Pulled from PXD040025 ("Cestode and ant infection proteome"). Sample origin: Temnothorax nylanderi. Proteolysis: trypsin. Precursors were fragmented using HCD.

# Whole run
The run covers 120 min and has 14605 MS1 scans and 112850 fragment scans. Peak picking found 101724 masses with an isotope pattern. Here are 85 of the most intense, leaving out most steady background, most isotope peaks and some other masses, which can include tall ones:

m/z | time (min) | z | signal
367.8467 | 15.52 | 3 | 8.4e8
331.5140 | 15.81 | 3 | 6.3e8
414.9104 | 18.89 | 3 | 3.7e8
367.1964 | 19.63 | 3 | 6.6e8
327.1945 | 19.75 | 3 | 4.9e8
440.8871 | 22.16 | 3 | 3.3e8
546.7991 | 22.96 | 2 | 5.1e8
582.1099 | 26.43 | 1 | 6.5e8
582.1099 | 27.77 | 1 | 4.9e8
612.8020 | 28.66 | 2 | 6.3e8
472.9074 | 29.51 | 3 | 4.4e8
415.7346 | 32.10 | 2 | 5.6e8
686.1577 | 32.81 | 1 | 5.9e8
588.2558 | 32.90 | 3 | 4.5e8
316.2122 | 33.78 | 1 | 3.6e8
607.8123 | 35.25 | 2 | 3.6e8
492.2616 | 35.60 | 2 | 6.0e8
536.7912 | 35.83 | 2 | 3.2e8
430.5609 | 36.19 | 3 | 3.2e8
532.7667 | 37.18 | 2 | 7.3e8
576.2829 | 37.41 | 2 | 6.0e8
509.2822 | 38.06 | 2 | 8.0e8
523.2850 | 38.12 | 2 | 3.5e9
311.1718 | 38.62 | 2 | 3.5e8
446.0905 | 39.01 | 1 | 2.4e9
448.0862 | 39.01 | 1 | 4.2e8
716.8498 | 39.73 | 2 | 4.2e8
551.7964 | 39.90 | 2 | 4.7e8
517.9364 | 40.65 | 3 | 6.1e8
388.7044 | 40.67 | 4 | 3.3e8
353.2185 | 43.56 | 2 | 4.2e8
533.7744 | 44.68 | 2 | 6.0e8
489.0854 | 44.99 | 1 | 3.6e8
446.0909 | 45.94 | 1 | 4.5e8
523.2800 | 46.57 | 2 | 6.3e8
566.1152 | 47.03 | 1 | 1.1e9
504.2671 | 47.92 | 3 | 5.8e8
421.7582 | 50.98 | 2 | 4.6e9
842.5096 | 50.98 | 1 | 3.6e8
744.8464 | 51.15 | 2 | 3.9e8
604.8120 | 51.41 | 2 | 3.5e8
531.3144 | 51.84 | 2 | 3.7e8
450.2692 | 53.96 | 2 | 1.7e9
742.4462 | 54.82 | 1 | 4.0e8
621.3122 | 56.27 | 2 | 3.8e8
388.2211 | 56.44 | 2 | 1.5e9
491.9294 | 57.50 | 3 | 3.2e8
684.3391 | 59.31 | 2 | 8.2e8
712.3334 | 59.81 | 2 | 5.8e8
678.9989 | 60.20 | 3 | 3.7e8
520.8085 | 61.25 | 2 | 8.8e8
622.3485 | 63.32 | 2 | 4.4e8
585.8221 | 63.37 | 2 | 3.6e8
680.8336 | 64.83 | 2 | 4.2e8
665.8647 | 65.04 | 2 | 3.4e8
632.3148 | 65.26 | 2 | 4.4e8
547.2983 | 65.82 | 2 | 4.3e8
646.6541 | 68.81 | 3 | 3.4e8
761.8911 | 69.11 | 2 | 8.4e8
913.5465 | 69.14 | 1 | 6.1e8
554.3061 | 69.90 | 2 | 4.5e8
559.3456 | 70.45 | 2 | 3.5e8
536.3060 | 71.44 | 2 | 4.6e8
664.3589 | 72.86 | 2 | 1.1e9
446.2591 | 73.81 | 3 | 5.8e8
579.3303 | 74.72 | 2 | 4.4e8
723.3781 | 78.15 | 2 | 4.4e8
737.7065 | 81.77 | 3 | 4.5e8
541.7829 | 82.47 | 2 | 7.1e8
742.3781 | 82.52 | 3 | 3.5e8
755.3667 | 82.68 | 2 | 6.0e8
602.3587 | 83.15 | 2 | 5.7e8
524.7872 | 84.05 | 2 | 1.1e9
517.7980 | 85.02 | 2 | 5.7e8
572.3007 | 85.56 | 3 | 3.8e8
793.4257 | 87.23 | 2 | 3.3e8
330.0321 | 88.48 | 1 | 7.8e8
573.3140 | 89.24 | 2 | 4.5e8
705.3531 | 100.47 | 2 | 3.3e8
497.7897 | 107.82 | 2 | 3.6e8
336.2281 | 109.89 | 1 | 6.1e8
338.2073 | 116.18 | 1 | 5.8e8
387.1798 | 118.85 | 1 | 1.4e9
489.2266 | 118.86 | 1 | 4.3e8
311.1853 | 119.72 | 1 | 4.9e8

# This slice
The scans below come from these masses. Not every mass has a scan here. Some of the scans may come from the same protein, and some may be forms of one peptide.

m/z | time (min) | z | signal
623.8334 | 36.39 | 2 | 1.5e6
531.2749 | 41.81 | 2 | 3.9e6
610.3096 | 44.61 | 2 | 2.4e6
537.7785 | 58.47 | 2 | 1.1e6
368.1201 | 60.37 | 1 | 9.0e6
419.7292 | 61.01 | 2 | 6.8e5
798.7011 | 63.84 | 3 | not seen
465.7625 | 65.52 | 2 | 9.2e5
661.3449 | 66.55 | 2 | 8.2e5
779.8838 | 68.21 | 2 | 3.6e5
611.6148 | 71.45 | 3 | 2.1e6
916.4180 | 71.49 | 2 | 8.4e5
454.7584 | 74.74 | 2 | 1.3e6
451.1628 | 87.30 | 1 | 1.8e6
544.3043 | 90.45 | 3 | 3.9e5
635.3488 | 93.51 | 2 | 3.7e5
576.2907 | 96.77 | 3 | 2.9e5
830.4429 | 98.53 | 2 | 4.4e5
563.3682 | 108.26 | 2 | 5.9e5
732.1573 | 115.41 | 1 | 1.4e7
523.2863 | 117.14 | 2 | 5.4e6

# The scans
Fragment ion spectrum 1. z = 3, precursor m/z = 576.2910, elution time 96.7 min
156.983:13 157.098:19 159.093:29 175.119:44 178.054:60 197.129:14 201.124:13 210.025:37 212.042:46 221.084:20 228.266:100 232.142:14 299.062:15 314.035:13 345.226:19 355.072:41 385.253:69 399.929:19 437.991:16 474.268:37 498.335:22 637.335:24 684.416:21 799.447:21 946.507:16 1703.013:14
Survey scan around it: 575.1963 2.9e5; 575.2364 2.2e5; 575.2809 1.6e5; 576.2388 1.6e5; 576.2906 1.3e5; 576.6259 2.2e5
Fragment assignments: 175.119 -> y1; 385.253 -> y3; 498.335 -> y4; 684.416 -> y5; 799.447 -> y6; 946.507 -> y7; 201.124 -> b2; 159.093 -> W immonium
First choice: LSDEHQAFDWLPLR (prob. 99%)
From: Bis(5'-nucleosyl)-tetraphosphatase [asymmetrical] (LOC112463210, A0A6J1QRX0, Temnothorax curvispinosus)

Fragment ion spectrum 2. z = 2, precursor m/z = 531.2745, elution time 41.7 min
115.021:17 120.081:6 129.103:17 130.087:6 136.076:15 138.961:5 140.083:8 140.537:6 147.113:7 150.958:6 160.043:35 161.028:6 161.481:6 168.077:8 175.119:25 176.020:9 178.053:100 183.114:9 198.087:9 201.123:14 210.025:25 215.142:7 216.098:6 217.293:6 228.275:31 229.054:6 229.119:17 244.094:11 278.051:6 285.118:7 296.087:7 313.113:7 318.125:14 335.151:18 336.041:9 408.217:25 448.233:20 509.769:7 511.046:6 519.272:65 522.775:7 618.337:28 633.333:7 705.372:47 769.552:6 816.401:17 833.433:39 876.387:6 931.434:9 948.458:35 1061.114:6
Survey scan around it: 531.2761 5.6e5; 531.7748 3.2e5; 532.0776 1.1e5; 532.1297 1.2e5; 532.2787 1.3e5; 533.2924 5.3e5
Fragment assignments: 175.119 -> y1; 335.151 -> y2; 448.233 -> y3; 519.272 -> y4; 618.337 -> y5; 705.372 -> y6; 833.433 -> y7; 948.458 -> y8; 229.119 -> b2; 318.125 -> y2-NH3; 816.401 -> y7-NH3; 408.217 -> y7-H2O^2; 931.434 -> y8-NH3; 201.123 -> a2; 198.087 -> int QS-H2O; 216.098 -> int QS; 244.094 -> int DQ
First choice: IDQSVAIC(+57.02)R (prob. 99%)
From: a variant or close relative of glutathione transferase (LOC112454065, A0A6J1PMX0, Temnothorax curvispinosus)

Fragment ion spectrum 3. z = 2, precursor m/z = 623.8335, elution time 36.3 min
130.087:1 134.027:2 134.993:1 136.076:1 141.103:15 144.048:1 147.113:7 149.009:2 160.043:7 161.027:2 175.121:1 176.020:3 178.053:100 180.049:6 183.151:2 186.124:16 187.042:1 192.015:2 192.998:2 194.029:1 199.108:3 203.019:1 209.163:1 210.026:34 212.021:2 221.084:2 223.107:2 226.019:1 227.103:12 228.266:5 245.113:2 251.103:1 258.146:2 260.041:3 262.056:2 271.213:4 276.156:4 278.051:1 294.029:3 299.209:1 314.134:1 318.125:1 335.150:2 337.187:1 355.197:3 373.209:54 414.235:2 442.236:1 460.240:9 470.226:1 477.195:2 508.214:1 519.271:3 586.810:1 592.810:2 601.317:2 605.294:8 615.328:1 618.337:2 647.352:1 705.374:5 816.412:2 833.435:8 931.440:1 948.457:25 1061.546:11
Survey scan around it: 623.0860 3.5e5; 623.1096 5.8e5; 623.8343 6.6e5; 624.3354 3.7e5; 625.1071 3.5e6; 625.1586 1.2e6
Against scan 2, the neutral mass is about 185.12 Da heavier. Shared peaks include that scan's y1, y2, y4, y5, y6, y7 and y8. Shifted by that mass: scan 2's b2 to 414.235 (b3 here).
Fragment assignments: 175.121 -> y1; 335.150 -> y2; 519.271 -> y4; 618.337 -> y5; 705.374 -> y6; 833.435 -> y7; 948.457 -> y8; 1061.546 -> y9; 186.124 -> b1; 299.209 -> b2; 414.235 -> b3; 318.125 -> y2-NH3; 601.317 -> y5-NH3; 816.412 -> y7-NH3; 931.440 -> y8-NH3; 271.213 -> a2; 615.328 -> precursor-NH3^2; 258.146 -> int SVA
First choice: (+57.02)-KIDQSVAIC(+57.02)R (prob. 70%); or K(+57.02)IDQSVAIC(+57.02)R (prob. 20%)
From: a variant or close relative of glutathione transferase (LOC112454065, A0A6J1PMX0, Temnothorax curvispinosus)

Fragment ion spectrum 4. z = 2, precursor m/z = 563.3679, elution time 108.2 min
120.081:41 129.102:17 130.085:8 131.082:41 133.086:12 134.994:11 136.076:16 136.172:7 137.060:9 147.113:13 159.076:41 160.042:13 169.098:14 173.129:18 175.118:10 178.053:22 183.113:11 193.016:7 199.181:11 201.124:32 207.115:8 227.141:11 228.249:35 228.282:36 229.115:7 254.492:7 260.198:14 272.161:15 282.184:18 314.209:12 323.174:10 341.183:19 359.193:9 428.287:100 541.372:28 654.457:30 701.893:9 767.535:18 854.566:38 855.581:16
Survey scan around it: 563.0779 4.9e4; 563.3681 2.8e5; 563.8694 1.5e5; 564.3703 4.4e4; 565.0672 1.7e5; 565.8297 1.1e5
Fragment assignments: 147.113 -> y1; 260.198 -> y2; 428.287 -> y4; 541.372 -> y5; 654.457 -> y6; 767.535 -> y7; 854.566 -> y8; 159.076 -> b2; 272.161 -> b3; 359.193 -> b4; 129.102 -> y1-H2O; 130.085 -> y1-NH3; 314.209 -> y3-NH3; 341.183 -> b4-H2O; 131.082 -> a2; 169.098 -> int PA; 173.129 -> int LS-CO; 183.113 -> int LS-H2O; 201.124 -> int LS; 282.184 -> int LPA
First choice: SALSLLLPAIK (prob. 99%)
From: Aminopeptidase (LOC112464068, A0A6J1QWA9, Temnothorax curvispinosus)

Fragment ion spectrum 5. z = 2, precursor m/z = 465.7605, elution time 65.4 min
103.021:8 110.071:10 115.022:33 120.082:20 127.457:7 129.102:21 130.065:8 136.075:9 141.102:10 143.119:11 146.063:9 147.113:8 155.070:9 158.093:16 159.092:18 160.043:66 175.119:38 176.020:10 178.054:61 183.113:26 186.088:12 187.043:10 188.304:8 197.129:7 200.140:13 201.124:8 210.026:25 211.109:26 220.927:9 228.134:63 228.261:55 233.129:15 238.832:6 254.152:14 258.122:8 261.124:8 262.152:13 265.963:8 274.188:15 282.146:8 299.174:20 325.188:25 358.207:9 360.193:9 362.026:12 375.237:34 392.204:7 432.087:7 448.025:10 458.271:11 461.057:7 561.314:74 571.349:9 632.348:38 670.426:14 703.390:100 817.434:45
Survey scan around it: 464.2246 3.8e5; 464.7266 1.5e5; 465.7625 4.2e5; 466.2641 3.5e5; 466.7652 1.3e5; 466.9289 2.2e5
Fragment assignments: 175.119 -> y1; 262.152 -> y2; 375.237 -> y3; 561.314 -> y4; 632.348 -> y5; 703.390 -> y6; 817.434 -> y7; 228.134 -> b2; 299.174 -> b3; 158.093 -> y1-NH3; 358.207 -> y3-NH3; 211.109 -> b2-NH3; 282.146 -> b3-NH3; 200.140 -> a2; 183.113 -> int LS-H2O; 186.088 -> int NA; 201.124 -> int LS; 258.122 -> int AW; 159.092 -> W immonium
First choice: LNAAWLSR (prob. 99%)
From: Aminopeptidase (LOC112464068, A0A6J1QWA9, Temnothorax curvispinosus)

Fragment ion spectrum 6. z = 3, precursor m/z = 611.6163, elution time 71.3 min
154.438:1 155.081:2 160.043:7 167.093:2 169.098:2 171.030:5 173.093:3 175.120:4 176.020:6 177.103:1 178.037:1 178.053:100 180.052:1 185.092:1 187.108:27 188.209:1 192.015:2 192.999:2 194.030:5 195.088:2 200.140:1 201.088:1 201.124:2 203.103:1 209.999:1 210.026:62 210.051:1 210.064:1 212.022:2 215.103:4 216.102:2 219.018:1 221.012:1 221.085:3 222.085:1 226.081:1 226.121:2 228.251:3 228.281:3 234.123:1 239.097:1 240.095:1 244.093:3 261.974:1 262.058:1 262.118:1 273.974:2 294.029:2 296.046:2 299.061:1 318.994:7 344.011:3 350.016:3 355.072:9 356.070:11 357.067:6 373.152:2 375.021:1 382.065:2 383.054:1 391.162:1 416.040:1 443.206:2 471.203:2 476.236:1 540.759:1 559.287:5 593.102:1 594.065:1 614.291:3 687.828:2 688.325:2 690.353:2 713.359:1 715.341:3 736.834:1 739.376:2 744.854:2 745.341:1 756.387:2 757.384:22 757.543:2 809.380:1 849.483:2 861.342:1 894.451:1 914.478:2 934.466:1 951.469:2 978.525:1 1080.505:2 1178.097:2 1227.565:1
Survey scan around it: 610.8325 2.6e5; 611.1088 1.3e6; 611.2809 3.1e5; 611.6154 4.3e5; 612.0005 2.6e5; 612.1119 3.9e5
Fragment assignments: 175.120 -> y1; 559.287 -> y5; 757.384 -> y7; 894.451 -> y8; 951.469 -> y9; 476.236 -> y9^2; 1080.505 -> y10; 540.759 -> y10^2; 1227.565 -> y11; 614.291 -> y11^2; 687.828 -> y12^2; 744.854 -> y13^2; 809.380 -> y14^2; 215.103 -> b2; 739.376 -> y7-H2O; 187.108 -> a2; 688.325 -> y12^2 13C
First choice: DVENFFEGHPTPGTER isolated at M+1 (prob. 99%)
From: Aminopeptidase (LOC112464068, A0A6J1QWA9, Temnothorax curvispinosus)

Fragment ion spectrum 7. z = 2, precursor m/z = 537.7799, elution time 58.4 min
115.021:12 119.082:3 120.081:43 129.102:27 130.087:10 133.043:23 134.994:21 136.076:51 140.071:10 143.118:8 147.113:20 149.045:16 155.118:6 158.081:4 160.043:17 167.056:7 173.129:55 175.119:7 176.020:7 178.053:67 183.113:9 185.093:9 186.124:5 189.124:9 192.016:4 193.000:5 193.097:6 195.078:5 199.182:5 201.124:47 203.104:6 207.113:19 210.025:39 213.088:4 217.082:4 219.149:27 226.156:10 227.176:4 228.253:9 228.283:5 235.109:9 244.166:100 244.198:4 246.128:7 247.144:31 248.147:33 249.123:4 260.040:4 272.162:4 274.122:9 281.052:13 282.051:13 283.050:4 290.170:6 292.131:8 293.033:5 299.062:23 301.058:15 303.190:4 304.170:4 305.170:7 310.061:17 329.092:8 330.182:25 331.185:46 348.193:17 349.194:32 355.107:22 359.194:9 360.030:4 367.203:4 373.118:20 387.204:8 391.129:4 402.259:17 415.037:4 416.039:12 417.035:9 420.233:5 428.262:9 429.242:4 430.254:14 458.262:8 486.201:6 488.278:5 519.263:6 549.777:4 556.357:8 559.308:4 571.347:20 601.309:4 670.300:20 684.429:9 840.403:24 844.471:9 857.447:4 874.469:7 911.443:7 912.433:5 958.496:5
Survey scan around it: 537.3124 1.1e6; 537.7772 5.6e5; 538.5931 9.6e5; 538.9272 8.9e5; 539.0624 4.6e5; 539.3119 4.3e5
Fragment assignments: 147.113 -> y1; 244.166 -> y2; 359.194 -> y3; 458.262 -> y4; 571.347 -> y5; 684.429 -> y6; 391.129 -> b3; 129.102 -> y1-H2O; 130.087 -> y1-NH3; 226.156 -> y2-H2O; 213.088 -> b2-H2O; 373.118 -> b3-H2O; 486.201 -> b4-H2O; 203.104 -> a2; 133.043 -> C(cam) immonium
First choice: ETC(+57.02)LLVDPK (prob. 99%)
From: Aminopeptidase (LOC112464068, A0A6J1QWA9, Temnothorax curvispinosus)
Likely interfering peptide: VFFDM(+15.99)TADDKPVGR (3+), giving 175.119 -> y1; 247.144 -> b2; 428.262 -> y4; 556.357 -> y5; 857.447 -> y8; 958.496 -> y9

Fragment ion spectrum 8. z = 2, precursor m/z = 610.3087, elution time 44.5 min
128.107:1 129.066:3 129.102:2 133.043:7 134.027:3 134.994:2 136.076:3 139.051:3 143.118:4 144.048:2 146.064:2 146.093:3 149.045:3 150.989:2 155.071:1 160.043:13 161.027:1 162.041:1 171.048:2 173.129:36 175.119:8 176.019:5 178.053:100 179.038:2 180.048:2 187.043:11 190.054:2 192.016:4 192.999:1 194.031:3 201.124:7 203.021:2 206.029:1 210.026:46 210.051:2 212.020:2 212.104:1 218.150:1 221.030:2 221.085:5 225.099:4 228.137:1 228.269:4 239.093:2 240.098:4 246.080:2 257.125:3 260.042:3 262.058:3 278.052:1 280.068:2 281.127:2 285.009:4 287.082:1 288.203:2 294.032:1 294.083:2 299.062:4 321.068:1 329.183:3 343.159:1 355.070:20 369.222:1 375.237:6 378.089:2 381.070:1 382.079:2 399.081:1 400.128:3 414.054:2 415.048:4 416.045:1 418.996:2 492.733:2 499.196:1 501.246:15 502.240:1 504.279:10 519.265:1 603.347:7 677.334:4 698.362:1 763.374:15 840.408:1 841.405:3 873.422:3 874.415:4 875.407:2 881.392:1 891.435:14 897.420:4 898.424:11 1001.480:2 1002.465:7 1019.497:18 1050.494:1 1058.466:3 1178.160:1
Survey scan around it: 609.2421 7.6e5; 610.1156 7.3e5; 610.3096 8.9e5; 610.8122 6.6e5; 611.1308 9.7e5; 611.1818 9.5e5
Fragment assignments: 175.119 -> y1; 288.203 -> y2; 375.237 -> y3; 504.279 -> y4; 603.347 -> y5; 763.374 -> y6; 891.435 -> y7; 1019.497 -> y8; 201.124 -> b2; 329.183 -> b3; 873.422 -> y7-H2O; 874.415 -> y7-NH3; 1001.480 -> y8-H2O; 1002.465 -> y8-NH3; 501.246 -> y8-H2O^2; 173.129 -> a2; 133.043 -> C(cam) immonium
First choice: TVQQC(+57.02)VESIR (prob. 99%)
From: Aminopeptidase (LOC112464068, A0A6J1QWA9, Temnothorax curvispinosus)
Likely interfering peptide: C(+57.02)C(+57.02)GYGTSWAR (2+), giving 321.068 -> b2; 378.089 -> b3; 519.265 -> y4; 677.334 -> y6; 897.420 -> y8

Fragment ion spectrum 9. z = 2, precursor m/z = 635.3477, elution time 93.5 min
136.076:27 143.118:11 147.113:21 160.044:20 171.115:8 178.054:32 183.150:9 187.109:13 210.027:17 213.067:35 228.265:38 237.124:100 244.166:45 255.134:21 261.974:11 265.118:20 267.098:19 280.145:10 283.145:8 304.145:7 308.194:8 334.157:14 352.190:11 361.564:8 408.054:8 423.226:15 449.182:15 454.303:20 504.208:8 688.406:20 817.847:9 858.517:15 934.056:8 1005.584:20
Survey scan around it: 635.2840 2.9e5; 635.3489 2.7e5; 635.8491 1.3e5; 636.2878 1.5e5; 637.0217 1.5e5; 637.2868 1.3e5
Fragment assignments: 147.113 -> y1; 244.166 -> y2; 454.303 -> y4; 688.406 -> y6; 858.517 -> y8; 1005.584 -> y9; 265.118 -> b2; 237.124 -> a2; 143.118 -> int GI-CO; 171.115 -> int GI; 136.076 -> Y immonium
First choice: TYFGIAYPLPK (prob. 99%)
From: Aminopeptidase (LOC112464068, A0A6J1QWA9, Temnothorax curvispinosus)

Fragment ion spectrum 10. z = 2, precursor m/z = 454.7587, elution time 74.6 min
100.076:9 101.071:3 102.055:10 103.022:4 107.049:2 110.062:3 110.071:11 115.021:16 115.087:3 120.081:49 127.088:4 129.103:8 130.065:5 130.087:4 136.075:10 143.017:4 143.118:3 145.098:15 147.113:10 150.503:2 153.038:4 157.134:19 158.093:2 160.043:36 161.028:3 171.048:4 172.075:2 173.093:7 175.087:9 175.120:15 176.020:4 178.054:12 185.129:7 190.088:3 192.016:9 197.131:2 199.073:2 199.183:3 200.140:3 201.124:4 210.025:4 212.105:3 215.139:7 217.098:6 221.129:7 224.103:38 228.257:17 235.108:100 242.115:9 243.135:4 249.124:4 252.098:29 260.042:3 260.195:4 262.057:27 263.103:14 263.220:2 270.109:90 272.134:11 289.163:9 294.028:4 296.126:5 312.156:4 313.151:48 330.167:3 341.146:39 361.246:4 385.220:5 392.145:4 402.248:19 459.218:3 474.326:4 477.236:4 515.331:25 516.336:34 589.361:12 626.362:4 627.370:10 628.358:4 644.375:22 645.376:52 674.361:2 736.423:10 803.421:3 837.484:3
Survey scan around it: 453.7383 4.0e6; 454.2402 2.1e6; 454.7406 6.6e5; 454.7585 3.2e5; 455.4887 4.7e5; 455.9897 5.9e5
Fragment assignments: 147.113 -> y1; 260.195 -> y2; 361.246 -> y3; 474.326 -> y4; 589.361 -> y5; 736.423 -> y6; 837.484 -> y7; 173.093 -> b2; 129.103 -> y1-H2O; 130.087 -> y1-NH3; 145.098 -> a2; 120.081 -> F immonium
First choice: ATFDITLK (prob. 90%)
From: Aminopeptidase (LOC112464068, A0A6J1QWA9, Temnothorax curvispinosus)

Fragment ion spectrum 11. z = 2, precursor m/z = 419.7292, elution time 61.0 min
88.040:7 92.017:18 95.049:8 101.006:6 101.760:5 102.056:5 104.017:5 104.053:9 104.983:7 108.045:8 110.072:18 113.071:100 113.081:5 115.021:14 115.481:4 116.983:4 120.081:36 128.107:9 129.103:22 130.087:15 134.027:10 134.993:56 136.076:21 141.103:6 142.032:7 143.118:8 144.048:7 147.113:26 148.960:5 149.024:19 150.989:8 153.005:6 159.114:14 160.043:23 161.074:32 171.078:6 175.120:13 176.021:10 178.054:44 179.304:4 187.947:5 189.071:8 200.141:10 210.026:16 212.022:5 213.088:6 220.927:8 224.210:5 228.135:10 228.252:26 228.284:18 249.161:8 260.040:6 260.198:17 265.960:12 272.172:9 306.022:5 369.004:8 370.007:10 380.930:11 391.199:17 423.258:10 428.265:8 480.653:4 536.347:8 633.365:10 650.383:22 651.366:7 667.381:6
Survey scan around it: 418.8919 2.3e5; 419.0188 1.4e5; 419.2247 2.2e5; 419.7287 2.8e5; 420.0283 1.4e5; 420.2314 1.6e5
Fragment assignments: 147.113 -> y1; 260.198 -> y2; 423.258 -> y3; 536.347 -> y4; 650.383 -> y5; 189.071 -> b2; 129.103 -> y1-H2O; 130.087 -> y1-NH3; 633.365 -> y5-NH3; 161.074 -> a2; 104.053 -> M immonium; 136.076 -> Y immonium
First choice: GMNLYLK (prob. 95%)
From: Aminopeptidase (LOC112464068, A0A6J1QWA9, Temnothorax curvispinosus)

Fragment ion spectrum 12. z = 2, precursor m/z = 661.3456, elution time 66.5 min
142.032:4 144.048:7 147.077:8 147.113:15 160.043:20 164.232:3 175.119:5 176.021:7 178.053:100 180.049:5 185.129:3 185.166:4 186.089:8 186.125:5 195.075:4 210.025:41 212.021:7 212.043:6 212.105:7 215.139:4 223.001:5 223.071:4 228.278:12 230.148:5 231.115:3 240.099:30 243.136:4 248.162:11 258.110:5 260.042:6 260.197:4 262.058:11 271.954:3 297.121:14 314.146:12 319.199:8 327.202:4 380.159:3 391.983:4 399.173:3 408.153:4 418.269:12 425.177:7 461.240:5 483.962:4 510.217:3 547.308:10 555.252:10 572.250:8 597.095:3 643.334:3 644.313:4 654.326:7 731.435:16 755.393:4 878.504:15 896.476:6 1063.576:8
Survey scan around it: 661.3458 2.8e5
Fragment assignments: 147.113 -> y1; 248.162 -> y2; 319.199 -> y3; 418.269 -> y4; 547.308 -> y5; 731.435 -> y7; 878.504 -> y8; 1063.576 -> y10; 258.110 -> b2; 230.148 -> y2-H2O; 240.099 -> b2-H2O; 297.121 -> b3-H2O; 425.177 -> b4-H2O; 572.250 -> b5-H2O; 314.146 -> int QGQ; 461.240 -> int FALE
First choice: EQGQFALEVATK isolated at M+1 (prob. 99%)
From: Aminopeptidase (LOC112464068, A0A6J1QWA9, Temnothorax curvispinosus)

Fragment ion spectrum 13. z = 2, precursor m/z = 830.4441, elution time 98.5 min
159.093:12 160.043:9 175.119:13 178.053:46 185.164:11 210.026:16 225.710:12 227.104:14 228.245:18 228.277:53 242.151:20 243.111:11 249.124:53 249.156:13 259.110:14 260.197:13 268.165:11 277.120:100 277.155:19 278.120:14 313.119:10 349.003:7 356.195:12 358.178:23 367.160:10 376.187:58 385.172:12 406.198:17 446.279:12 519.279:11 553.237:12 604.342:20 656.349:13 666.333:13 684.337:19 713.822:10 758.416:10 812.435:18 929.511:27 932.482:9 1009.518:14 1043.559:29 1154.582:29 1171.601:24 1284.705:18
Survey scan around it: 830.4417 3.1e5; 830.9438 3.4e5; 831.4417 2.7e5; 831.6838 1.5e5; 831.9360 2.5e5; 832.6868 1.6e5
Fragment assignments: 260.197 -> y2; 446.279 -> y3; 604.342 -> y5; 929.511 -> y8; 1043.559 -> y9; 1171.601 -> y10; 1284.705 -> y11; 277.120 -> b2; 376.187 -> b3; 1154.582 -> y10-NH3; 259.110 -> b2-H2O; 358.178 -> b3-H2O; 812.435 -> b7-H2O; 249.124 -> a2; 227.104 -> int PE; 242.151 -> int IQ; 243.111 -> int QN; 356.195 -> int IQN; 385.172 -> int PEGT; 684.337 -> int PEGTWL; 159.093 -> W immonium
First choice: EFVIQNVPEGTWLK (prob. 99%)
From: Aminopeptidase (LOC112464068, A0A6J1QWA9, Temnothorax curvispinosus)

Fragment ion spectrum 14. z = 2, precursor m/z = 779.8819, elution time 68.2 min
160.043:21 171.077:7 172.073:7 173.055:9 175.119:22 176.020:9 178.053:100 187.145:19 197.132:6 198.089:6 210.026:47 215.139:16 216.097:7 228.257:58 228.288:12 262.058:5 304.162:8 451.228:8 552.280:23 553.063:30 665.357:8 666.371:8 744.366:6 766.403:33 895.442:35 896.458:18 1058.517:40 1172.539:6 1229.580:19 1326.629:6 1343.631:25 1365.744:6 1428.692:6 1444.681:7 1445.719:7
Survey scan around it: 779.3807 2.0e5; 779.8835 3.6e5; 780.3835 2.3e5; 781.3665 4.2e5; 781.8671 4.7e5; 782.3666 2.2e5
Fragment assignments: 175.119 -> y1; 304.162 -> y2; 451.228 -> y3; 552.280 -> y4; 665.357 -> y5; 766.403 -> y6; 895.442 -> y7; 1058.517 -> y8; 1172.539 -> y9; 1229.580 -> y10; 1343.631 -> y11; 1444.681 -> y12; 215.139 -> b2; 197.132 -> b2-H2O; 187.145 -> a2; 172.073 -> int NG; 198.089 -> int TN-H2O; 216.097 -> int TN
First choice: ITNGNYETLTFER isolated at M+1 (prob. 99%)
From: Aminopeptidase (LOC112464068, A0A6J1QWA9, Temnothorax curvispinosus)

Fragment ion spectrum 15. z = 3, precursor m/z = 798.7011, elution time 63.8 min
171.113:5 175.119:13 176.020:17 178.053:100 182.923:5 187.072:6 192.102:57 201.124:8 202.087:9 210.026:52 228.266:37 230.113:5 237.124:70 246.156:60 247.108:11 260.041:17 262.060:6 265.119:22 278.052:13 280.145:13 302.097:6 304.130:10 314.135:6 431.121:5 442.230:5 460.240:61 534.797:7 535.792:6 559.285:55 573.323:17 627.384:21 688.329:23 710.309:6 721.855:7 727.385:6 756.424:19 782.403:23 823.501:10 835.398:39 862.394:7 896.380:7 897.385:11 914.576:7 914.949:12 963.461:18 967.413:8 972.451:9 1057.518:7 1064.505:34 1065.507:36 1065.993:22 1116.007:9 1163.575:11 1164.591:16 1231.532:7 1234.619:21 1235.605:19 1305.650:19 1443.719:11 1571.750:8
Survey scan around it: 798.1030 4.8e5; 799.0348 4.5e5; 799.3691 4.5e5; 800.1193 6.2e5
Fragment assignments: 175.119 -> y1; 246.156 -> y2; 559.285 -> y5; 280.145 -> y5^2; 688.329 -> y6; 835.398 -> y7; 963.461 -> y8; 1064.505 -> y9; 1163.575 -> y10; 1234.619 -> y11; 1305.650 -> y12; 721.855 -> y13^2; 1571.750 -> y14; 914.949 -> y17^2; 972.451 -> y18^2; 1065.507 -> y20^2; 1116.007 -> y21^2; 265.119 -> b2; 1231.532 -> b12; 247.108 -> b2-H2O; 304.130 -> b3-H2O; 237.124 -> a2; 171.113 -> int AV; 187.072 -> int GE; 201.124 -> int TV; 230.113 -> int TQ; 302.097 -> int GED; 314.135 -> int PTD
First choice: YTGEDGTVEHAAVTQFEPTDAR (prob. 99%)
From: Aminopeptidase (LOC112464068, A0A6J1QWA9, Temnothorax curvispinosus)

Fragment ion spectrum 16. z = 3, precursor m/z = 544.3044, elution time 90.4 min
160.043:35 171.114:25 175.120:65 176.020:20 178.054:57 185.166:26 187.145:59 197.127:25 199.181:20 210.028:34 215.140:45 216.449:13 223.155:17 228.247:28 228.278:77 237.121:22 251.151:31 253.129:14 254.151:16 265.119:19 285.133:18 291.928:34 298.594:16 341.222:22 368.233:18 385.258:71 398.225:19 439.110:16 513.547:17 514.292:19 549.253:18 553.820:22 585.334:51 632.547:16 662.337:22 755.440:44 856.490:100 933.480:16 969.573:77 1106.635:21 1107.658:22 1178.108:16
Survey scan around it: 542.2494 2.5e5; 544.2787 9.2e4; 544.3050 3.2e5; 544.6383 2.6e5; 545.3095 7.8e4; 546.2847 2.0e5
Fragment assignments: 175.120 -> y1; 385.258 -> y3; 514.292 -> y4; 585.334 -> y5; 755.440 -> y7; 856.490 -> y8; 969.573 -> y9; 1106.635 -> y10; 553.820 -> y10^2; 215.140 -> b2; 662.337 -> b5; 933.480 -> b8; 368.233 -> y3-NH3; 197.127 -> b2-H2O; 187.145 -> a2; 171.114 -> int GL; 223.155 -> int HL-CO; 237.121 -> int TY-CO; 251.151 -> int HL; 265.119 -> int TY; 285.133 -> int FH
First choice: LTYFHLTGLAEPIR (prob. 99%)
From: glutathione transferase (LOC112454065, A0A6J1PMX0, Temnothorax curvispinosus)

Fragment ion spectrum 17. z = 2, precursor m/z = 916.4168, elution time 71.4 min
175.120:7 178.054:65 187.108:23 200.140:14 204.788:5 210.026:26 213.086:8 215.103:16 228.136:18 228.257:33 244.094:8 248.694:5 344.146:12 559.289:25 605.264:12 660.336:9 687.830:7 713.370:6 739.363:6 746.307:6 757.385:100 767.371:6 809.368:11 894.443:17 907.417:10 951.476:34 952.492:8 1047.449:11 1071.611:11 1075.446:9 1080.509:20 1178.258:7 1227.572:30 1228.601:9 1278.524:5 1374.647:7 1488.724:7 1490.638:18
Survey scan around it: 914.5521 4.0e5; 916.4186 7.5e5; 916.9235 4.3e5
Fragment assignments: 175.120 -> y1; 559.289 -> y5; 660.336 -> y6; 757.385 -> y7; 894.443 -> y8; 951.476 -> y9; 1080.509 -> y10; 1227.572 -> y11; 1374.647 -> y12; 687.830 -> y12^2; 809.368 -> y14^2; 215.103 -> b2; 344.146 -> b3; 605.264 -> b5; 1075.446 -> b9; 187.108 -> a2; 1047.449 -> a9; 907.417 -> precursor-H2O^2; 244.094 -> int EN
First choice: DVENFFEGHPTPGTER (prob. 99%)
From: Aminopeptidase (LOC112464068, A0A6J1QWA9, Temnothorax curvispinosus)

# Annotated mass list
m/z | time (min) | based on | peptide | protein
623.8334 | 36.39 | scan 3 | (+57.02)-KIDQSVAIC(+57.02)R (site uncertain) | a variant or close relative of glutathione transferase (A0A6J1PMX0)
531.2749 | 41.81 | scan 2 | IDQSVAIC(+57.02)R | a variant or close relative of glutathione transferase (A0A6J1PMX0)
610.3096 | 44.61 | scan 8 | TVQQC(+57.02)VESIR | Aminopeptidase (A0A6J1QWA9)
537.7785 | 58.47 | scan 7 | ETC(+57.02)LLVDPK | Aminopeptidase (A0A6J1QWA9)
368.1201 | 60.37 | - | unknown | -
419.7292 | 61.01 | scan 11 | GMNLYLK | Aminopeptidase (A0A6J1QWA9)
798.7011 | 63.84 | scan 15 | YTGEDGTVEHAAVTQFEPTDAR | Aminopeptidase (A0A6J1QWA9)
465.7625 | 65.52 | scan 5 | LNAAWLSR | Aminopeptidase (A0A6J1QWA9)
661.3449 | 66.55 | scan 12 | EQGQFALEVATK isolated at M+1 | Aminopeptidase (A0A6J1QWA9)
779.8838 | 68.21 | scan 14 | ITNGNYETLTFER isolated at M+1 | Aminopeptidase (A0A6J1QWA9)
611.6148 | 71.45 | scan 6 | DVENFFEGHPTPGTER isolated at M+1 | Aminopeptidase (A0A6J1QWA9)
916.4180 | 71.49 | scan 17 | DVENFFEGHPTPGTER | Aminopeptidase (A0A6J1QWA9)
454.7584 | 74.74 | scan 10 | ATFDITLK | Aminopeptidase (A0A6J1QWA9)
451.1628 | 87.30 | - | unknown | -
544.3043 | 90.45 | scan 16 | LTYFHLTGLAEPIR | glutathione transferase (A0A6J1PMX0)
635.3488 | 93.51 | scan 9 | TYFGIAYPLPK | Aminopeptidase (A0A6J1QWA9)
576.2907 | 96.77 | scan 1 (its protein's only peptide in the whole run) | LSDEHQAFDWLPLR | Bis(5'-nucleosyl)-tetraphosphatase [asymmetrical] (A0A6J1QRX0) (rests on one peptide)
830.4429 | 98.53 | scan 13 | EFVIQNVPEGTWLK | Aminopeptidase (A0A6J1QWA9)
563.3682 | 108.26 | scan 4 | SALSLLLPAIK | Aminopeptidase (A0A6J1QWA9)
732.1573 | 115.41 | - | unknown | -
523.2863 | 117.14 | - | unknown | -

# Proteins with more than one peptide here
- Scans 2, 3 and 16: 3 peptides of glutathione transferase (LOC112454065, A0A6J1PMX0, Temnothorax curvispinosus) or of its close relatives.
- Scans 4, 5, 6, 7, 8, 9, 10, 11, 12, 13, 14, 15 and 17: 12 peptides of Aminopeptidase (LOC112464068, A0A6J1QWA9, Temnothorax curvispinosus). These scans cover residues 193-214, 227-234, 251-263, 302-313, 320-330, 354-362, 486-492, 593-606, 622-632 and 892-925 of its 938 residues.